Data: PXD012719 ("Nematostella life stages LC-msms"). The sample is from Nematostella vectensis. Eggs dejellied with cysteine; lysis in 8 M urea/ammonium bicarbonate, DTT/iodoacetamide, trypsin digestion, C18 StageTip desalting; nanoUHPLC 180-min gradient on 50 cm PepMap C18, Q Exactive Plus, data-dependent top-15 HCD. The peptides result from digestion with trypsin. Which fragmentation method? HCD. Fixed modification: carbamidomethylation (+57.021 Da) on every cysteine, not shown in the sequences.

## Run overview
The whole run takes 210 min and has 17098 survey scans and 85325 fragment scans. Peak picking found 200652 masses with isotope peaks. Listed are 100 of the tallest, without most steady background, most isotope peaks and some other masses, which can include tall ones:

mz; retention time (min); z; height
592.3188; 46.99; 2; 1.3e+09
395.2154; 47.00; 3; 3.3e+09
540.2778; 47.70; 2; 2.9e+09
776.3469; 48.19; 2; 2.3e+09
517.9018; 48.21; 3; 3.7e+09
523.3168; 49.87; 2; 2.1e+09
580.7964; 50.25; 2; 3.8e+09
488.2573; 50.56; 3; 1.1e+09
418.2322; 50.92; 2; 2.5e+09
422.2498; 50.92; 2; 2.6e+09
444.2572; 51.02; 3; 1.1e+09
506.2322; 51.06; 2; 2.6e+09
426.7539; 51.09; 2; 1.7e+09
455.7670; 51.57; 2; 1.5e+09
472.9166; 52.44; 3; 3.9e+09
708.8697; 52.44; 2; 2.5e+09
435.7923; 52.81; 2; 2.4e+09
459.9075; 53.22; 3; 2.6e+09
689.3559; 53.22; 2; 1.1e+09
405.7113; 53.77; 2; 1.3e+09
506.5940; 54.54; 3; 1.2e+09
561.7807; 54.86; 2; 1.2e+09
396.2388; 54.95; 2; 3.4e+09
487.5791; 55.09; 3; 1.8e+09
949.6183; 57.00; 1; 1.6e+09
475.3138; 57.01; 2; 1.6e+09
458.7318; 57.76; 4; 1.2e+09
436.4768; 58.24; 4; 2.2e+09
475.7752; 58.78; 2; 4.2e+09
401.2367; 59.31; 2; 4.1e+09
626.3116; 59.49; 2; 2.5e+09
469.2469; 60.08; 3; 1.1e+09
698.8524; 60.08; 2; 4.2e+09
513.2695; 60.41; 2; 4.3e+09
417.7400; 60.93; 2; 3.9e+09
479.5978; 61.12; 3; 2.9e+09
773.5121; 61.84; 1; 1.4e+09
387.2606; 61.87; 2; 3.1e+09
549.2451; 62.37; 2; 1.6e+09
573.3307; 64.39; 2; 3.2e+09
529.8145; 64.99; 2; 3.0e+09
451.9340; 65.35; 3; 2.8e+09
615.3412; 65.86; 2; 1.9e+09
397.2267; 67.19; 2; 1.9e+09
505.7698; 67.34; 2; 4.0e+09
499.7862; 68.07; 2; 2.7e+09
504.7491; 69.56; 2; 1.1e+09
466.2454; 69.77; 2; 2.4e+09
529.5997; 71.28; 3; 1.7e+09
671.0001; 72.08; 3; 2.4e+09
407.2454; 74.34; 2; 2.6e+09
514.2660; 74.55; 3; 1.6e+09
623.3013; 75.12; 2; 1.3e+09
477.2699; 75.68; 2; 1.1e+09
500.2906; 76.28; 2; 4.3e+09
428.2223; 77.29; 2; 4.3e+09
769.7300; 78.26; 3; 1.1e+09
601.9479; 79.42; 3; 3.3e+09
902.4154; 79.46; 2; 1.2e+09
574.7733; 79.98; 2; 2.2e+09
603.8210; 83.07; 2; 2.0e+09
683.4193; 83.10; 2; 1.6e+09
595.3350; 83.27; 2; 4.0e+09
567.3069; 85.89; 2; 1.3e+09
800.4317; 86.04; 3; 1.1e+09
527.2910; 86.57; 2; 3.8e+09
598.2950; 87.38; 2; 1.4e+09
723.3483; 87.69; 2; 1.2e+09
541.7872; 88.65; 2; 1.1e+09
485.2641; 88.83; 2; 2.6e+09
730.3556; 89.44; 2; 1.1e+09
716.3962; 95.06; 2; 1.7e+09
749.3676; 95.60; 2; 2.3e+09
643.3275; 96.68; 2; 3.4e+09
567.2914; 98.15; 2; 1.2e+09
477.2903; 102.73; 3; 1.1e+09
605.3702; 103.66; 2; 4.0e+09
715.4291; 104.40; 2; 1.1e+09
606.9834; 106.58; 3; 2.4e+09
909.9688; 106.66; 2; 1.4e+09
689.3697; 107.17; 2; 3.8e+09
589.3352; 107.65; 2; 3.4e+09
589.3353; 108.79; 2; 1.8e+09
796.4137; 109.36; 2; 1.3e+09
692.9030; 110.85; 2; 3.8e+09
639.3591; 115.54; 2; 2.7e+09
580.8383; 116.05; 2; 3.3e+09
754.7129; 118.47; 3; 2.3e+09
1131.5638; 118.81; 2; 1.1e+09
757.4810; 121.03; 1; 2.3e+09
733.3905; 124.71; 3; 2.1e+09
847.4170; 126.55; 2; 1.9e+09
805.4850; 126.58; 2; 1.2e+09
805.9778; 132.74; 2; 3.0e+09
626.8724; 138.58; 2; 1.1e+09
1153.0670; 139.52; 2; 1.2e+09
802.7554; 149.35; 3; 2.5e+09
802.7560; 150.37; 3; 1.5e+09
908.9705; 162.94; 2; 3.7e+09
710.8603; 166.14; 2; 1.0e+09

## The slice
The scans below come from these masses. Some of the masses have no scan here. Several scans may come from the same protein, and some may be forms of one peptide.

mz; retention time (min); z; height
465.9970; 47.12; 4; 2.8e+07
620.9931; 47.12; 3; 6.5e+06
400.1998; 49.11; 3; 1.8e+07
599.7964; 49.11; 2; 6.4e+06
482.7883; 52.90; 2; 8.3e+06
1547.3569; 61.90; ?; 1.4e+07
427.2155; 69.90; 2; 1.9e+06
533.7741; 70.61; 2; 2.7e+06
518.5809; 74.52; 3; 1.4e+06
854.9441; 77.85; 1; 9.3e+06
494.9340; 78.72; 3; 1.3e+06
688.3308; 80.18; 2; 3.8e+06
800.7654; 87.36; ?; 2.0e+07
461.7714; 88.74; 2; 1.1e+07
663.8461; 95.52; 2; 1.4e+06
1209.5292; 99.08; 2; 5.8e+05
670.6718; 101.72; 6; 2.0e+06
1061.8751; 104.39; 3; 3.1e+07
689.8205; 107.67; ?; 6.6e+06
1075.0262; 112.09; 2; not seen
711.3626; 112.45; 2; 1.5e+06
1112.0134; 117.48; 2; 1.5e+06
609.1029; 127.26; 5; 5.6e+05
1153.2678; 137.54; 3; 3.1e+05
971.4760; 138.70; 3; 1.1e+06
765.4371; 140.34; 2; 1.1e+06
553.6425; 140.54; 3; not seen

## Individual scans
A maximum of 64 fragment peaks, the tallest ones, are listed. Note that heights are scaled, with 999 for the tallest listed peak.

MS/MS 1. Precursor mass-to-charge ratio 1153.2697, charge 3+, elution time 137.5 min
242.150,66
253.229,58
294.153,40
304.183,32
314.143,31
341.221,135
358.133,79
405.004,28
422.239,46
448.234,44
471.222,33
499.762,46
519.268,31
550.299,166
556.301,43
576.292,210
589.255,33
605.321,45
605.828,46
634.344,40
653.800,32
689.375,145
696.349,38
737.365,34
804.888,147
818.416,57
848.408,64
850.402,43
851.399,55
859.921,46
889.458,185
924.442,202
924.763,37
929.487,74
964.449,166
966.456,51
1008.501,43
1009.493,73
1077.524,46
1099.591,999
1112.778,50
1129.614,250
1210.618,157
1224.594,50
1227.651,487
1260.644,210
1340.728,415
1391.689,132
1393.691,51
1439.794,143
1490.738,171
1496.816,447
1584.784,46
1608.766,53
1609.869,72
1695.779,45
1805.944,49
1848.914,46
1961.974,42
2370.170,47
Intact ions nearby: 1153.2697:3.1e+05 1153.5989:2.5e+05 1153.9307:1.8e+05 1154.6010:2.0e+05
Likeliest peptide: ALRPTTSMASIMMVNNEIGVIQPIAELGALCR at M+1
Match probability: 0.99
Other possibilities: none in contention
Peaks accounted for: 1099.591: y10, 1227.651: y11, 1496.816: y14, 1340.728: y12, 1129.614: b11, 576.292: y5, 1260.644: b12, 924.442: b17^2+, 889.458: y8, 1490.738: b14, 550.299: y10^2+, 1210.618: y11-17, 689.375: y6, 1439.794: y13, 1391.689: b13, 358.133: int NNE, 929.487: b9, 1009.493: b19^2+, 242.150: int IQ, 818.416: y7, 851.399: b16-17^2+, 859.921: b16^2+, 605.828: y11-18^2+ isotope, 499.762: b10-18^2+, 605.321: y11-18^2+, 448.234: y3, 556.301: b11-18^2+, 696.349: b13^2+, 737.365: b14-17^2+, 471.222: int NNEI, 519.268: y4

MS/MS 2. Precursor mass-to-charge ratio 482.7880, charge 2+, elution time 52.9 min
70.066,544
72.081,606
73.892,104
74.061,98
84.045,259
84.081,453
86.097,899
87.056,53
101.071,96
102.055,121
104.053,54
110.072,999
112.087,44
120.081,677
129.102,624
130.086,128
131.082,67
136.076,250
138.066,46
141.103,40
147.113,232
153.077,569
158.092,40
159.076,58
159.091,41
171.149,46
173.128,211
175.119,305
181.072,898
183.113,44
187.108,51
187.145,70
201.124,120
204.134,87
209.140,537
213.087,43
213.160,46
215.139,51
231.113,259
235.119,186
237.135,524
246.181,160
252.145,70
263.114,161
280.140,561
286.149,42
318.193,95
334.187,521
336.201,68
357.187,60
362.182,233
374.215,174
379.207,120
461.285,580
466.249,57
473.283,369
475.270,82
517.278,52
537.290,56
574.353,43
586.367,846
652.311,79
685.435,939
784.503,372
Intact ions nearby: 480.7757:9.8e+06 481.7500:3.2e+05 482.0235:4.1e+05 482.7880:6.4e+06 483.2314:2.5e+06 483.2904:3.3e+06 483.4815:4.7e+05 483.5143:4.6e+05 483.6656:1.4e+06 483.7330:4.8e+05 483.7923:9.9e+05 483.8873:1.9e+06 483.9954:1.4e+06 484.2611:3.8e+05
Likeliest peptide: [+43.0058]-HVVVGLAAR
Match probability: 0.80
Other possibilities: none in contention
Peaks accounted for: 110.072: Imm-H, 685.435: y7, 86.097: Imm-L/I, 181.072: b1, 586.367: y6, 72.081: Imm-V, 153.077: a1, 280.140: b2, 784.503: y8, 175.119: y1, 379.207: b3, 252.145: a2, 112.087: Imm-R-17, 158.092: y1-17

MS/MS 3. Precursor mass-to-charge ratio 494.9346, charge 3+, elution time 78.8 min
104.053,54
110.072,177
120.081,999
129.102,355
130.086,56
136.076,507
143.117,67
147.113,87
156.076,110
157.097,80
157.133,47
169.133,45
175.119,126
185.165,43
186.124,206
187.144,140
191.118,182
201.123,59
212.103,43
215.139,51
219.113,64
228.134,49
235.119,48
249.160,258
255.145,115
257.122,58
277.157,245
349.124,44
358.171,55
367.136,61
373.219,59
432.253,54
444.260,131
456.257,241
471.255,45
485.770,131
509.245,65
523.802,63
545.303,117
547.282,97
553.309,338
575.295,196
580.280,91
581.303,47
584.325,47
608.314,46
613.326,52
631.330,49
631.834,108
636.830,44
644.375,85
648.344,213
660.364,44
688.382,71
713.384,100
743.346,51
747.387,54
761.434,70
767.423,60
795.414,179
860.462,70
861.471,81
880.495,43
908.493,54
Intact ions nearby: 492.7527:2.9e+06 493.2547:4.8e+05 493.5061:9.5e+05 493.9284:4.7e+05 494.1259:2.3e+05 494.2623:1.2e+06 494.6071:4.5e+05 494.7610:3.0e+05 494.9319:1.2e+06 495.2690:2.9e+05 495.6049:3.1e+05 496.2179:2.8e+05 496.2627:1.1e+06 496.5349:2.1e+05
Likeliest peptide: RVAYSAFLMATPR
Match probability: 0.99
Other possibilities: none in contention
Peaks accounted for: 120.081: b2-17^2+, 136.076: Imm-Y, 648.344: b6, 575.295: y5, 795.414: b7, 444.260: y4, 175.119: y1, 255.145: y2-17, 547.282: b10-17^2+, 688.382: y6, 767.423: a7, 373.219: y3, 908.493: b8, 104.053: Imm-M

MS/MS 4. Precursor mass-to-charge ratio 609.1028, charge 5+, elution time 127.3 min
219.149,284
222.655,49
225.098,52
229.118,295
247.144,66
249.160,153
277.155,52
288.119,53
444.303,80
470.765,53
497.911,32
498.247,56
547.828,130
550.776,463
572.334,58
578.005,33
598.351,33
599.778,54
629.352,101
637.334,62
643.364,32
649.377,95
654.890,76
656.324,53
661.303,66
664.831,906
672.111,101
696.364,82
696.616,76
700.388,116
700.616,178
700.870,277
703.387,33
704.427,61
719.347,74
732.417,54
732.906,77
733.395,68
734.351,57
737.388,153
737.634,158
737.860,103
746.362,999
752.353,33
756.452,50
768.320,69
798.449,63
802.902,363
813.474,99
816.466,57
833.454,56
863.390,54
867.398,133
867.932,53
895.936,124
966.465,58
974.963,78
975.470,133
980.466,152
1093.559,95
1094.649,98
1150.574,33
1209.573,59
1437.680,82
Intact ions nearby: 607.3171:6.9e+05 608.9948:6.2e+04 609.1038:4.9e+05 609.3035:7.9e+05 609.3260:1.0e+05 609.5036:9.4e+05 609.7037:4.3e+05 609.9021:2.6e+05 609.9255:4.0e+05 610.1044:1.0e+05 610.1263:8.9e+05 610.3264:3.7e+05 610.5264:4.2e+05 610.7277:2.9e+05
Likeliest peptide: VEESGEHVILGTGELYLDCIMHDLRR
Match probability: 0.99
Other possibilities: none in contention
Peaks accounted for: 746.362: y11^2+, 664.831: y10^2+, 550.776: y8^2+, 802.902: y12^2+, 229.118: b2, 249.160: int LY-28, 980.466: b9, 975.470: y16^2+ isotope, 895.936: y14^2+, 1093.559: b10, 1437.680: b14, 444.303: y3, 974.963: y16^2+, 719.347: b14^2+, 768.320: b7, 966.465: y16-17^2+, 498.247: y11^3+ isotope, 599.778: y9-17^2+, 656.324: y10-17^2+, 288.119: int TGE, 470.765: y7^2+, 277.155: int LY, 222.655: y3^2+, 1150.574: b11, 497.911: y11^3+

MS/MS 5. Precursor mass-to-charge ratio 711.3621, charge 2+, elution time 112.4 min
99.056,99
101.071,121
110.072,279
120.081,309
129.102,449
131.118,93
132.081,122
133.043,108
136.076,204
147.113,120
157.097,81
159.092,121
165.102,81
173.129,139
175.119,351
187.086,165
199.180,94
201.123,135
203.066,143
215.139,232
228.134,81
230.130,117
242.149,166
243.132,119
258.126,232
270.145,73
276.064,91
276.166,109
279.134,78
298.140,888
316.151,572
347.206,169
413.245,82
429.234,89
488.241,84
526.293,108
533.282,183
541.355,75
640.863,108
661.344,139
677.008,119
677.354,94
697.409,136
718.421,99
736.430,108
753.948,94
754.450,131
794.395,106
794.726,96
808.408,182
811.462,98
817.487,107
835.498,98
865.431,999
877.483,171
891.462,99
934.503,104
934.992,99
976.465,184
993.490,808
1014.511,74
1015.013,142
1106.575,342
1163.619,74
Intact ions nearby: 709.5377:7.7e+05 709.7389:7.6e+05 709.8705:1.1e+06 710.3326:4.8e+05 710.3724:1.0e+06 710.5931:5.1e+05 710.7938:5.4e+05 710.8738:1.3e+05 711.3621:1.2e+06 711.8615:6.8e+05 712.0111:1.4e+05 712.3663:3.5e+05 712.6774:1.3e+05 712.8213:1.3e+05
Likeliest peptide: DSIIQGFQWATR
Match probability: 0.99
Other possibilities: none in contention
Peaks accounted for: 865.431: y7, 298.140: b3-18, 993.490: y8, 316.151: b3, 175.119: y1, 1106.575: y9, 120.081: Imm-F, 976.465: y8-17, 533.282: y4, 808.408: y6, 347.206: y3, 242.149: int IQ, 203.066: b2, 661.344: y5, 173.129: int SI-28, 201.123: int SI, 159.092: Imm-W, 101.071: Imm-Q, 276.166: y2, 429.234: b4, 488.241: y8-18^2+

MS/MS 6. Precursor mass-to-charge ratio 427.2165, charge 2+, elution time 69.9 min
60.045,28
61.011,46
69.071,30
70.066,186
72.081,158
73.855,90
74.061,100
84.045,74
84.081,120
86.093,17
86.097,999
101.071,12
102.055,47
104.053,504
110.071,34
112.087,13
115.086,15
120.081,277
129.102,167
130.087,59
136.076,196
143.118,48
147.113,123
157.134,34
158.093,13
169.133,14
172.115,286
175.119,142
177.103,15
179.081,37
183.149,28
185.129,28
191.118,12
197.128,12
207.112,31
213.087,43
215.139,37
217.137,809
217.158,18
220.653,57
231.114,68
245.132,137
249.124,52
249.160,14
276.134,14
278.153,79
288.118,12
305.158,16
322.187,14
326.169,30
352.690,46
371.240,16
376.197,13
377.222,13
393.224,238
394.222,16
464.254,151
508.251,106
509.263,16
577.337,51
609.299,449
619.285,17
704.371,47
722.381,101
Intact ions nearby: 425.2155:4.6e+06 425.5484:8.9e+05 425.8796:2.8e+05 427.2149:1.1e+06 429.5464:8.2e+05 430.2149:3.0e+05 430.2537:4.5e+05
Likeliest peptide: MLTDAFR
Match probability: 0.99
Other possibilities: none in contention
Peaks accounted for: 86.097: Imm-L/I, 217.137: a2, 104.053: Imm-M, 609.299: y5, 120.081: Imm-F, 393.224: y3, 175.119: y1, 245.132: b2, 508.251: y4, 722.381: y6, 74.061: Imm-T, 704.371: y6-18, 352.690: y6-18^2+, 215.139: int LT, 322.187: y2, 376.197: y3-17, 158.093: y1-17, 112.087: Imm-R-17, 197.128: int LT-18, 288.118: int TDA

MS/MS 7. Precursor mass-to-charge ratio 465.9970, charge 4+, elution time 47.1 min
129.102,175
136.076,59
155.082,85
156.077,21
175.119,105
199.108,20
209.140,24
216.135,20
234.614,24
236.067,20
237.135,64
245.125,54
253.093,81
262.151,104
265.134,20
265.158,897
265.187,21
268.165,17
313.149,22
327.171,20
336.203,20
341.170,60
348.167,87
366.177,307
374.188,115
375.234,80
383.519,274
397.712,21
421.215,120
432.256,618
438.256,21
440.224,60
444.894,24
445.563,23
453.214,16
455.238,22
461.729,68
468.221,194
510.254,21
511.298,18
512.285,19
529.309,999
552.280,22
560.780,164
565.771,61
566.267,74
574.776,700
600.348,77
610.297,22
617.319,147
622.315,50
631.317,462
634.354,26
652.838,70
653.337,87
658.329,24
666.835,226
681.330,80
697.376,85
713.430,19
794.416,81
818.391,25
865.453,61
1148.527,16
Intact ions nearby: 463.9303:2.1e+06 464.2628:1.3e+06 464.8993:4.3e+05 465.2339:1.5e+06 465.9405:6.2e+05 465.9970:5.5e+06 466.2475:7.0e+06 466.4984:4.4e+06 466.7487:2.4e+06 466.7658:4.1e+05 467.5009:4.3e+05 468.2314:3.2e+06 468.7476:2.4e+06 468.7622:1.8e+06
Likeliest peptide: SKDHPSRNPELAPGISR
Match probability: 0.99
Other possibilities: none in contention
Peaks accounted for: 529.309: y5, 265.158: y5^2+, 574.776: b10^2+, 432.256: y4, 631.317: b11^2+, 383.519: b10^3+, 666.835: b12^2+, 468.221: b4, 421.215: b11^3+, 175.119: y1, 262.151: y2, 697.376: y13^2+, 155.082: int PG, 253.093: int DH, 681.330: int PSRNPE, 375.234: y3, 600.348: y6, 566.267: b10-17^2+, 461.729: b8^2+, 565.771: b10-18^2+, 440.224: a4, 245.125: y2-17, 622.315: b11-18^2+, 234.614: b4^2+, 444.894: b12^3+, 658.329: b12-17^2+, 455.238: int PSRN, 313.149: b3-18, 510.254: b9^2+, 199.108: b2-17, 216.135: b2, 713.430: y7, 512.285: y5-17, 511.298: y5-18, 268.165: int PGI, 453.214: b8-17^2+

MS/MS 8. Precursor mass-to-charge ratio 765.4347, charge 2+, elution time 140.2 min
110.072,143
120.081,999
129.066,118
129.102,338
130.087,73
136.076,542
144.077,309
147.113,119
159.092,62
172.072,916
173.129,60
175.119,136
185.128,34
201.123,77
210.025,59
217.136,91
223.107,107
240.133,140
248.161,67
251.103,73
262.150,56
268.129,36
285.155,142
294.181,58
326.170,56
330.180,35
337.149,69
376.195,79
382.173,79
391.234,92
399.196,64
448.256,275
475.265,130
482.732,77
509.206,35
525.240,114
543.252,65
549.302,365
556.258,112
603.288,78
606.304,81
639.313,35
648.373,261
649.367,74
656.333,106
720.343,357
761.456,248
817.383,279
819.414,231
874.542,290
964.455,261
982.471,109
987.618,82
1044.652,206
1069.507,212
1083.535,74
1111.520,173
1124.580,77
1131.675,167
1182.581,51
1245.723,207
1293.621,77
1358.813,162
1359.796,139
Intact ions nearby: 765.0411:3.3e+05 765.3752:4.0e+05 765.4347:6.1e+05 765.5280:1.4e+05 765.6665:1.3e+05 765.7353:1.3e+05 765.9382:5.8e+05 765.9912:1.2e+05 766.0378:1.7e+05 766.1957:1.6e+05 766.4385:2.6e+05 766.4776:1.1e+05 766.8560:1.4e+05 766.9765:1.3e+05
Likeliest peptide: [+43.0058]-QLNSGLLLVTGPFK
Match probability: 0.90
Other possibilities: none in contention
Peaks accounted for: 120.081: Imm-F, 172.072: b1, 549.302: y5, 129.102: y1-18, 144.077: a1, 874.542: y8, 448.256: y4, 648.373: y6, 761.456: y7, 1245.723: y12, 1044.652: y10, 1131.675: y11, 1358.813: y13, 285.155: b2, 147.113: y1, 525.240: b5-18, 656.333: b6, 391.234: y3, 987.618: y9, 382.173: b3-17, 201.123: int VT, 130.087: y1-17, 543.252: b5, 399.196: b3, 173.129: int VT-28, 294.181: y2, 268.129: b2-17, 639.313: b6-17

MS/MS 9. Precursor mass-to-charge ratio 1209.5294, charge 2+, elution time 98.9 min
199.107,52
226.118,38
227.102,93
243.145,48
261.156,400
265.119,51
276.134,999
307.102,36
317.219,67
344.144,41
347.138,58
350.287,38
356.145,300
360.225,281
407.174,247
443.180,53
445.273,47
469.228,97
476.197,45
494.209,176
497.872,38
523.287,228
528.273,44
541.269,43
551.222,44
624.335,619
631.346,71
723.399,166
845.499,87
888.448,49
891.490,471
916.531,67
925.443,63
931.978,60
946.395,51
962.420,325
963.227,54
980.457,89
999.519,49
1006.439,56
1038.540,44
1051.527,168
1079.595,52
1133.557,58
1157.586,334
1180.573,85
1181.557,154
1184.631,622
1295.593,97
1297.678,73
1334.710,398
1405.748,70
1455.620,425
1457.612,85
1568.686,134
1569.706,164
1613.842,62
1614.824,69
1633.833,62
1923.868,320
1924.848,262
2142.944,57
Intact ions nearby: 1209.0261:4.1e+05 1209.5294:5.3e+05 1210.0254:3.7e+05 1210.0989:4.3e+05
Likeliest peptide: FQMSPEEICDECPAVTYVNK at M+1
Match probability: 0.99
Other possibilities: none in contention
Peaks accounted for: 276.134: b2, 624.335: y5, 891.490: y8, 1455.620: y12, 261.156: y2, 962.420: b8, 1923.868: y16, 356.145: int PEE, 360.225: y3, 407.174: b3, 523.287: y4, 494.209: b4, 1051.527: y9, 723.399: y6, 1568.686: y13, 1295.593: y11, 469.228: int PEEI, 227.102: int PE, 1180.573: y10, 631.346: int PAVTYV, 347.138: int QMS, 443.180: int SPEE, 199.107: int PE-28, 265.119: int TY, 243.145: y2-18, 476.197: b4-18

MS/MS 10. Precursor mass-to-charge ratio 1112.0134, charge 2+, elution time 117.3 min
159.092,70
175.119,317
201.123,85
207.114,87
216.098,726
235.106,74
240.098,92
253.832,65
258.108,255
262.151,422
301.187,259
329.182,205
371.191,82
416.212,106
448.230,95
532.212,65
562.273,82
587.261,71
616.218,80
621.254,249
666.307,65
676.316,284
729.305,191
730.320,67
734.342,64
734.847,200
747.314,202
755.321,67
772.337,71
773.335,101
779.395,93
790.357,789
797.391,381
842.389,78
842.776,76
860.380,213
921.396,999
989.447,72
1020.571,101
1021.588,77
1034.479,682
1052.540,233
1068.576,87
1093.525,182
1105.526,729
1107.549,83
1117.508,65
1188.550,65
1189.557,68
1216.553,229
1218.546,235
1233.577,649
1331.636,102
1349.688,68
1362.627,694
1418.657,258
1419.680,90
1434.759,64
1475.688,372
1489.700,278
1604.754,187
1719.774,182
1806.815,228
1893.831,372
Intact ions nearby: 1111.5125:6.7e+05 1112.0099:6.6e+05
Likeliest peptide: SGAISSDELEQALMNNNWSR at M+1
Match probability: 0.99
Other possibilities: none in contention
Peaks accounted for: 921.396: y7, 790.357: y6, 1105.526: y9, 216.098: b3, 1362.627: y11, 1034.479: y8, 1233.577: y10, 262.151: y2, 1893.831: y16, 1475.688: y12, 175.119: y1, 676.316: y5, 301.187: a4, 258.108: int EQ, 1216.553: y10-17, 1806.815: y15, 860.380: y14^2+, 329.182: b4, 747.314: b8, 729.305: b8-18, 1604.754: y13, 1719.774: y14, 416.212: b5, 773.335: y6-17, 448.230: y3, 240.098: int EQ-18, 201.123: int IS, 562.273: y4, 371.191: int LEQ, 842.389: b9-18, 989.447: b10, 772.337: y6-18, 159.092: Imm-W, 1189.557: b12 isotope, 1117.508: b11, 1188.550: b12

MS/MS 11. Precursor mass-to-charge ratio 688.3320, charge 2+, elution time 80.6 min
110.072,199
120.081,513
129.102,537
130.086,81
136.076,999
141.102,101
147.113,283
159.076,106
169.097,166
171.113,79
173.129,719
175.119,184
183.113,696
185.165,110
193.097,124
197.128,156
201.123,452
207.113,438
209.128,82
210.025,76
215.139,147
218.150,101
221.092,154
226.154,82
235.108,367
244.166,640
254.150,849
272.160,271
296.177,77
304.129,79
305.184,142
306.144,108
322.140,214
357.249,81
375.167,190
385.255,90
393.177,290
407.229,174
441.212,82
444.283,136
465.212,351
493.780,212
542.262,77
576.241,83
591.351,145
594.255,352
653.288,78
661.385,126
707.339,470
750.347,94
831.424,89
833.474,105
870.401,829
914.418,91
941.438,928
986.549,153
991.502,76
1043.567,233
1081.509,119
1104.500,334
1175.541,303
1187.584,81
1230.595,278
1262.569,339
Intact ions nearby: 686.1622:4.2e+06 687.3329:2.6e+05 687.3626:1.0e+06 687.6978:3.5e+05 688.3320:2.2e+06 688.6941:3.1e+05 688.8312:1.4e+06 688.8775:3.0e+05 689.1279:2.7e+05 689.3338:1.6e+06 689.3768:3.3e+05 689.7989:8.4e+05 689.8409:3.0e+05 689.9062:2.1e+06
Likeliest peptide: ISAYAYLECSAK
Match probability: 0.99
Other possibilities: none in contention
Peaks accounted for: 136.076: Imm-Y, 941.438: y8, 254.150: b3-18, 870.401: y7, 173.129: a2, 183.113: b2-18, 244.166: a3, 129.102: y1-18, 707.339: y6, 201.123: b2, 207.113: int AY-28, 235.108: int AY, 594.255: y5, 465.212: y4, 1262.569: y11, 1104.500: y9, 1175.541: y10, 393.177: int SAYA, 147.113: y1, 272.160: b3, 322.140: int SAY, 305.184: y3, 306.144: int AYA, 159.076: int SA, 218.150: y2, 576.241: y5-18, 130.086: y1-17, 304.129: int SAY-18

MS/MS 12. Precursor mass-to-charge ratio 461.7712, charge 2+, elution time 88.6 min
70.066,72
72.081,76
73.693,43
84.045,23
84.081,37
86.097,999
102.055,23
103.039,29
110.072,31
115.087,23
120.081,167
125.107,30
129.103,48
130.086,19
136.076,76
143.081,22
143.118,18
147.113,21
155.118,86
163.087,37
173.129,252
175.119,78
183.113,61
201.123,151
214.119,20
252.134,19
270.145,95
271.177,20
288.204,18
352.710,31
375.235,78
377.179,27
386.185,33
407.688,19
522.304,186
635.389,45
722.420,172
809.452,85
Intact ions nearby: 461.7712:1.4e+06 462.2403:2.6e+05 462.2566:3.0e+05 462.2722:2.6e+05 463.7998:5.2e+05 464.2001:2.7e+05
Likeliest peptide: LSSLFSLR
Match probability: 0.99
Other possibilities: none in contention
Peaks accounted for: 86.097: Imm-L/I, 173.129: a2, 522.304: y4, 722.420: y6, 120.081: Imm-F, 201.123: b2, 270.145: b3-18, 809.452: y7, 375.235: y3, 175.119: y1, 183.113: b2-18, 635.389: y5, 352.710: y6-18^2+, 271.177: y2-17, 288.204: y2

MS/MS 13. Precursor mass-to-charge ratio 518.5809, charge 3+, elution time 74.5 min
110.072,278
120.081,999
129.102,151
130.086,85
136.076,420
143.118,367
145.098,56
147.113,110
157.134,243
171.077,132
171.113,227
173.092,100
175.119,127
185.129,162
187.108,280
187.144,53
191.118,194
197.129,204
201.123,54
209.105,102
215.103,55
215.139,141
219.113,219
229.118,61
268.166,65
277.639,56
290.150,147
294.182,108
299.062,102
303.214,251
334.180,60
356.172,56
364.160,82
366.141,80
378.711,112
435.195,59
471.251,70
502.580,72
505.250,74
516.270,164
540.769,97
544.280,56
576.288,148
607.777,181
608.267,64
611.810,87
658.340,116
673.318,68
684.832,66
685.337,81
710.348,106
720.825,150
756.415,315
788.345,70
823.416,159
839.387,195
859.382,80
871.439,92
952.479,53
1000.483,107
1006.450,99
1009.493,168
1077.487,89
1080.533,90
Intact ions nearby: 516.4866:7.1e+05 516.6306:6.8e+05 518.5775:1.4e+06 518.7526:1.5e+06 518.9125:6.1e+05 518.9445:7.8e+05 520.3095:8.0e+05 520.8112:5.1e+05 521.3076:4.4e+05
Likeliest peptide: LPEHAFADESYFK
Match probability: 0.99
Other possibilities: none in contention
Peaks accounted for: 120.081: Imm-F, 136.076: Imm-Y, 110.072: Imm-H, 607.777: y10^2+, 129.102: y1-18, 720.825: y12^2+, 290.150: int AFA, 147.113: y1, 294.182: y2, 1006.450: y8, 1077.487: y9, 130.086: y1-17, 364.160: int PEH, 859.382: y7, 788.345: y6, 673.318: y5, 435.195: int PEHA, 356.172: int HAF, 544.280: y4

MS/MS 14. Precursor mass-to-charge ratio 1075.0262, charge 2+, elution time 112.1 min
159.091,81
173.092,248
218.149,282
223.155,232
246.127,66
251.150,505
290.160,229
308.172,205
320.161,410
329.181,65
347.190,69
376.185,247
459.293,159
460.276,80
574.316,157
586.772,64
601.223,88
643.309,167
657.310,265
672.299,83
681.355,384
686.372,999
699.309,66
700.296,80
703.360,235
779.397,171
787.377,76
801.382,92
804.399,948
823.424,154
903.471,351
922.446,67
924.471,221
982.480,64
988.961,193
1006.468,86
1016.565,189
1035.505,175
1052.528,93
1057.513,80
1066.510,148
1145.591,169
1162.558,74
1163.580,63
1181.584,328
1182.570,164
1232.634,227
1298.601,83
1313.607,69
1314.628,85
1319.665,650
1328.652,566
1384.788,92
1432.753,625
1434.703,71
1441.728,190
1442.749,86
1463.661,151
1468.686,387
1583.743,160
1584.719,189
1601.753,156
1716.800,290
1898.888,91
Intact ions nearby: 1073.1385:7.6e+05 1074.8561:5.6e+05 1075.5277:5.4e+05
Likeliest peptide: TAFLDCLFEQTHPELEAK
Match probability: 0.90
Other possibilities: none in contention
Peaks accounted for: 686.372: y6, 1328.652: y11, 320.161: b3, 1181.584: y10, 1716.800: y14, 218.149: y2, 173.092: b2, 376.185: int FLD, 924.471: y8, 988.961: y16^2+, 1441.728: y12, 1584.719: y13-17, 1035.505: y9-17, 1583.743: y13-18, 1601.753: y13, 823.424: y7, 1463.661: b12, 1066.510: precursor-17^2+, 1052.528: y9, 801.382: y13^2+, 460.276: y4, 347.190: y3, 329.181: y3-18, 1163.580: y10-18

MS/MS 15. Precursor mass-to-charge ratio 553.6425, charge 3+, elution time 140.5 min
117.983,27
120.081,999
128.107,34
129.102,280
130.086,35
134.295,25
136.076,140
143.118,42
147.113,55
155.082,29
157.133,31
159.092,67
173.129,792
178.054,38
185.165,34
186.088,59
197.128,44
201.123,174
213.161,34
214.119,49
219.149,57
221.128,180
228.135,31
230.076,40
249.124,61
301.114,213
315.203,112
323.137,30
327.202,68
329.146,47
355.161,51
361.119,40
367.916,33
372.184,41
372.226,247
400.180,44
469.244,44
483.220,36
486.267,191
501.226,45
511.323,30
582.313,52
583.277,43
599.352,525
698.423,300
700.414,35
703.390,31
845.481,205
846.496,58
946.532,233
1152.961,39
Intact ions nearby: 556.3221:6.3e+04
Likeliest peptide: SIANDVITFVLNGPAK
Match probability: 0.99
Other possibilities: none in contention
Peaks accounted for: 120.081: Imm-F, 173.129: a2, 599.352: y6, 698.423: y7, 129.102: y1-18, 372.226: y4, 946.532: y9, 301.114: int AND, 845.481: y8, 486.267: y5, 221.128: int TF-28, 201.123: b2, 315.203: y3, 327.202: int VLN, 249.124: int TF, 186.088: int AN, 147.113: y1, 329.146: int NDV, 501.226: b5, 469.244: y5-17, 400.180: int ANDV, 583.277: b6-17, 230.076: int ND, 483.220: b5-18, 130.086: y1-17, 185.165: int VI-28, 213.161: int VI, 228.135: int LN, 155.082: int GP

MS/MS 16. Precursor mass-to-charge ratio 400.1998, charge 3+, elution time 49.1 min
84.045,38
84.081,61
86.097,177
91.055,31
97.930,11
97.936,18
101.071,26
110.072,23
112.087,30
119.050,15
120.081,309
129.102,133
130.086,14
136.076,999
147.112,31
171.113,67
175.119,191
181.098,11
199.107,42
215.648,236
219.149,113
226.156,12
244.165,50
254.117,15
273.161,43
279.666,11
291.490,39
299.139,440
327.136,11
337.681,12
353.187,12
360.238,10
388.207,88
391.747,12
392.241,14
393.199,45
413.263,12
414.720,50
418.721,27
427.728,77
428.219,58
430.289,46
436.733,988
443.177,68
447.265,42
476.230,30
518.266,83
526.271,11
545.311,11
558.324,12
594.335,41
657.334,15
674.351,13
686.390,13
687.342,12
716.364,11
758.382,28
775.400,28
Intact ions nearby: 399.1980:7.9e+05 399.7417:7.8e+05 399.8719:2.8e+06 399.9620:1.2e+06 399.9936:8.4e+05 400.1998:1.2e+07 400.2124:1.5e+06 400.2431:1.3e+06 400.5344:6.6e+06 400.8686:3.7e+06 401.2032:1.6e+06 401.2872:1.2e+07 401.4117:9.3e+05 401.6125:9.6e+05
Likeliest peptide: YYPTEDVRR
Match probability: 0.99
Other possibilities: none in contention
Peaks accounted for: 136.076: Imm-Y, 436.733: y7^2+, 299.139: a2, 215.648: y3^2+, 175.119: y1, 388.207: y6^2+, 518.266: y8^2+, 427.728: y7-18^2+, 443.177: int PTED, 171.113: int PT-28, 428.219: y7-17^2+, 430.289: y3, 273.161: y4^2+, 199.107: int PT, 291.490: y7^3+, 84.045: Imm-E-18, 112.087: Imm-R-17, 775.400: y6, 758.382: y6-17, 657.334: y5-17, 674.351: y5, 337.681: y5^2+, 413.263: y3-17, 327.136: b2, 545.311: y4, 181.098: int PT-18

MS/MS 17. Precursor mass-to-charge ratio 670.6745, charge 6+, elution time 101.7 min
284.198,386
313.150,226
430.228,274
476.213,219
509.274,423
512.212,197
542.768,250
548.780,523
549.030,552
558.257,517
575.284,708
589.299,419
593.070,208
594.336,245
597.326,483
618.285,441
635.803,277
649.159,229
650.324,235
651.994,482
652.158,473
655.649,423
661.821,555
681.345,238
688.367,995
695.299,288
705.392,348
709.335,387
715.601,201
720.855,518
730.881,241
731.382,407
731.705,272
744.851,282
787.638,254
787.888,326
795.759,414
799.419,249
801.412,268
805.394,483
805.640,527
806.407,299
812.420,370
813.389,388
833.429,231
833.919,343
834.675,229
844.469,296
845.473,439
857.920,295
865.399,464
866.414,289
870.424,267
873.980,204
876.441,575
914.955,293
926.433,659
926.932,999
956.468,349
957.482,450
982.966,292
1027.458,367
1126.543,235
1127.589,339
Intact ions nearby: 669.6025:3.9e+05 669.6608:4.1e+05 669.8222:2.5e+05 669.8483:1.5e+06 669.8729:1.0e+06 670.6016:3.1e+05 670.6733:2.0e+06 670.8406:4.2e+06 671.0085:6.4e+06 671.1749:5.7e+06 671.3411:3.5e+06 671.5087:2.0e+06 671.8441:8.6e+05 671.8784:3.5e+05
Likeliest peptide: IPQSYVIATSTHIDVSDVKLPEHAFADESYFKGEPK
Match probability: 0.90
Other possibilities: none in contention
Peaks accounted for: 926.932: y16^2+ isotope, 688.367: b6, 575.284: int PQSYV, 926.433: y16^2+, 655.649: y17^3+, 589.299: b5, 731.382: y19^3+, 813.389: y14^2+, 709.335: y12^2+, 284.198: int VIA, 705.392: y6, 982.966: y17^2+, 744.851: y13^2+, 635.803: y11^2+, 430.228: y4, 542.768: y9^2+, 313.150: int PQS, 476.213: int PQSY

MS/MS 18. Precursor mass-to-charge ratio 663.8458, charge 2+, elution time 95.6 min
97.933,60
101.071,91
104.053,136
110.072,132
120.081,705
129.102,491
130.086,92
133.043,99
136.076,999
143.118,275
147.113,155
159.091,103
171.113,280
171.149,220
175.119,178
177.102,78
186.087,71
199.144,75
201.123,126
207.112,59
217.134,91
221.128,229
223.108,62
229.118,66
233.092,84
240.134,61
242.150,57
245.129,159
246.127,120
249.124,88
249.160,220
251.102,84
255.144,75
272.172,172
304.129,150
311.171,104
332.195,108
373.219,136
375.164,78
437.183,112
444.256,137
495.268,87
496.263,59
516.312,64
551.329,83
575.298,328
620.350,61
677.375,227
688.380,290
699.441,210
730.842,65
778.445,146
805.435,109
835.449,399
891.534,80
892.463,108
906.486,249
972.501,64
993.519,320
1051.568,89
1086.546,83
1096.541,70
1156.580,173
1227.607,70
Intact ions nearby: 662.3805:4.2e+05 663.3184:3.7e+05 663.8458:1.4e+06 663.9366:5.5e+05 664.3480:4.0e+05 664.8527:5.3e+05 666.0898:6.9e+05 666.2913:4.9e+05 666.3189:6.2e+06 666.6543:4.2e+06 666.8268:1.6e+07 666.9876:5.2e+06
Compared with scan 3, the neutral mass is about 156.10 Da lighter. The peaks in common include scan 3's y1, y3, y4, y5 and y6.
Likeliest peptide: VAYSAFLMATPR
Match probability: 0.99
Other possibilities: none in contention
Peaks accounted for: 136.076: Imm-Y, 120.081: Imm-F, 835.449: y7, 575.298: y5, 993.519: y9, 688.380: y6, 171.113: b2, 143.118: a2, 906.486: y8, 175.119: y1, 1156.580: y10, 272.172: y2, 444.256: y4, 104.053: Imm-M, 373.219: y3, 332.195: int AFL, 233.092: int YS-18, 251.102: int YS, 255.144: y2-17, 1227.607: y11, 223.108: int YS-28
Further peaks fit a co-eluting peptide: LQNGYNAMGFSQGGQFLR (3+, m/z 663.32): 242.150: b2, 620.350: y5, 677.375: y6, 805.435: y7, 892.463: y8

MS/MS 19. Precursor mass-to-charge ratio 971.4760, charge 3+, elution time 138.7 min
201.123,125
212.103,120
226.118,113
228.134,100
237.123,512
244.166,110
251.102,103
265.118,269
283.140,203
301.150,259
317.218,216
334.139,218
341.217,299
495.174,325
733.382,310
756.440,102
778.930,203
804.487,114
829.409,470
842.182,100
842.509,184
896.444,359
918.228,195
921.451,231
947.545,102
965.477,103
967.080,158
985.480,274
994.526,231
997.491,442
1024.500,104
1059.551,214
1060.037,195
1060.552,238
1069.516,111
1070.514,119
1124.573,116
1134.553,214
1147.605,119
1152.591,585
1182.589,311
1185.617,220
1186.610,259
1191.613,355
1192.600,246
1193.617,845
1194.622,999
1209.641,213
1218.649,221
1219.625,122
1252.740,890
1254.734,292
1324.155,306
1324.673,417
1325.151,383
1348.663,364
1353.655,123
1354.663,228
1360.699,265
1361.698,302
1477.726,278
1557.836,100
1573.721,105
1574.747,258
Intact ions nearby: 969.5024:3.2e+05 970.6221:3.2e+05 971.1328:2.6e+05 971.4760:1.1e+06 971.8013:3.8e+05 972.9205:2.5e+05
Likeliest peptide: TYDDIGEMFAEQPRQDFLPLIDGLK at M+1
Match probability: 0.65
Other possibilities: TYDDIGEMFAEQ[+0.9840]PRQDFLPLIDGLK - 0.05
Fragments explained for the first candidate: 1152.591: y20^2+, 237.123: a2, 495.174: b4, 1324.155: y23^2+, 265.118: b2, 317.218: y3, 1059.551: y18^2+, 965.477: precursor-17^3+, 756.440: y13^2+

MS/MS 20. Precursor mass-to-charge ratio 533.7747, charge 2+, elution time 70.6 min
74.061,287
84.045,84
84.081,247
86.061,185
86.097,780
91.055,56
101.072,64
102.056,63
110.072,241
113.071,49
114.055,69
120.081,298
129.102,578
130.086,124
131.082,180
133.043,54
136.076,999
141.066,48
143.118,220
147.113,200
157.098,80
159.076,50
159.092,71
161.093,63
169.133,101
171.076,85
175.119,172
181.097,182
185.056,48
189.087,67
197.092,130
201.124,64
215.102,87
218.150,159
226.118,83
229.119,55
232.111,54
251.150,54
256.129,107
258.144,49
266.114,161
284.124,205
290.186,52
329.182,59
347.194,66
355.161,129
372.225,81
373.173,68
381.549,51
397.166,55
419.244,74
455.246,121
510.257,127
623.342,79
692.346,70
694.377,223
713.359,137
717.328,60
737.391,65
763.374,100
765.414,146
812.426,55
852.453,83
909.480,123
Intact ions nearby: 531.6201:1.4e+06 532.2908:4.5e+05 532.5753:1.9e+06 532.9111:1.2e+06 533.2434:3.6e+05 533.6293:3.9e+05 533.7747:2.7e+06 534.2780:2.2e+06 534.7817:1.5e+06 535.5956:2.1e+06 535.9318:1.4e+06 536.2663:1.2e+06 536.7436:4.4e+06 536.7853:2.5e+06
Likeliest peptide: [+42.0106]-ATSAAIYEAK
Match probability: 0.99
Other possibilities: none in contention
Peaks accounted for: 136.076: Imm-Y, 86.097: Imm-L/I, 129.102: y1-18, 74.061: Imm-T, 84.081: Imm-K-17, 694.377: y6, 284.124: b3-18, 147.113: y1, 86.061: a1, 131.082: int SA-28, 218.150: y2, 765.414: y7, 197.092: b2-18, 355.161: b4-18, 510.257: y4, 130.086: y1-17, 215.102: b2, 171.076: int TS-18, 84.045: Imm-E-18, 852.453: y8, 623.342: y5, 114.055: b1, 373.173: b4, 189.087: int TS, 347.194: y3, 201.124: y2-17, 102.056: Imm-E, 161.093: int TS-28, 329.182: y3-18, 159.076: int SA, 141.066: int SA-18

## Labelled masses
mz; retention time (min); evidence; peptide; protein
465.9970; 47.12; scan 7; SKDHPSRNPELAPGISR; Large ribosomal subunit protein eL6 (A7S4S4)
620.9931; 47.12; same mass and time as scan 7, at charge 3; SKDHPSRNPELAPGISR; Large ribosomal subunit protein eL6 (A7S4S4)
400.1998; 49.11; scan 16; YYPTEDVRR; Large ribosomal subunit protein eL6 (A7S4S4)
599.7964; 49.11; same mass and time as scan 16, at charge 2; YYPTEDVRR; Large ribosomal subunit protein eL6 (A7S4S4)
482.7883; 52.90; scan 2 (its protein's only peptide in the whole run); [+43.0058]-HVVVGLAAR (uncertain); Uncharacterized protein (A7S7J1), if the peptide is right (rests on one peptide)
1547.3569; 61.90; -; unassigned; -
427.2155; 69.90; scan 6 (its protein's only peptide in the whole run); MLTDAFR; EF-hand domain-containing protein (A7S0B4) (rests on one peptide)
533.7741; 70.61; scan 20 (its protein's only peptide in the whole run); [+42.0106]-ATSAAIYEAK; 5-formyltetrahydrofolate cyclo-ligase (A7SFC3) (rests on one peptide)
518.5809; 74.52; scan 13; LPEHAFADESYFK; Large ribosomal subunit protein eL6 (A7S4S4)
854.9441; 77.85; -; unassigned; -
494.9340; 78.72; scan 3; RVAYSAFLMATPR; 116 kDa U5 small nuclear ribonucleoprotein component (A7SGZ8)
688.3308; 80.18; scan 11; ISAYAYLECSAK; Uncharacterized protein (A7S9Y5)
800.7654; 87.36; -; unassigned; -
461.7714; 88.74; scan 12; LSSLFSLR; Large ribosomal subunit protein eL6 (A7S4S4)
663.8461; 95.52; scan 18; VAYSAFLMATPR; 116 kDa U5 small nuclear ribonucleoprotein component (A7SGZ8)
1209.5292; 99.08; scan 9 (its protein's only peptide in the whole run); FQMSPEEICDECPAVTYVNK at M+1; J domain-containing protein (A7RUW4) (rests on one peptide)
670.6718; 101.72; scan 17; IPQSYVIATSTHIDVSDVKLPEHAFADESYFKGEPK; Large ribosomal subunit protein eL6 (A7S4S4)
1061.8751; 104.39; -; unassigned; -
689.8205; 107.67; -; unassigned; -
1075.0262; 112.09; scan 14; TAFLDCLFEQTHPELEAK; 116 kDa U5 small nuclear ribonucleoprotein component (A7SGZ8)
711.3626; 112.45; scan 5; DSIIQGFQWATR; 116 kDa U5 small nuclear ribonucleoprotein component (A7SGZ8)
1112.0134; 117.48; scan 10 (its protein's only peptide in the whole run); SGAISSDELEQALMNNNWSR at M+1; EF-hand domain-containing protein (A7S0B4) (rests on one peptide)
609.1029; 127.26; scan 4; VEESGEHVILGTGELYLDCIMHDLRR; 116 kDa U5 small nuclear ribonucleoprotein component (A7SGZ8)
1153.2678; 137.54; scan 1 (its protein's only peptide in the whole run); ALRPTTSMASIMMVNNEIGVIQPIAELGALCR at M+1; cysteine desulfurase (A7SUT0) (rests on one peptide)
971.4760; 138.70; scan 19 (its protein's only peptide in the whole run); TYDDIGEMFAEQPRQDFLPLIDGLK at M+1 (uncertain); Sorting nexin (A7REN9), if the peptide is right (rests on one peptide)
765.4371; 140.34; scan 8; [+43.0058]-QLNSGLLLVTGPFK; Large ribosomal subunit protein eL6 (A7S4S4)
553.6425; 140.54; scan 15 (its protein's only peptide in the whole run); SIANDVITFVLNGPAK; Carboxypeptidase Q (A7S6G6) (rests on one peptide)

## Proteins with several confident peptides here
- Scans 3, 4, 5, 14 and 18: 5 peptides of 116 kDa U5 small nuclear ribonucleoprotein component (NEMVEDRAFT_v1g189775, A7SGZ8). These scans cover residues 144-161, 624-649, 767-778 and 817-829 of its 975 residues.
- Scans 6 and 10: 2 peptides of EF-hand domain-containing protein (NEMVEDRAFT_v1g99837, A7S0B4). These scans cover residues 15-34 and 135-141 of its 167 residues.
- Scans 7, 8, 12, 13, 16 and 17: 6 peptides of Large ribosomal subunit protein eL6 (NEMVEDRAFT_v1g236919, A7S4S4). These scans cover residues 5-21, 75-83, 123-136, 145-180 and 227-234 of its 244 residues.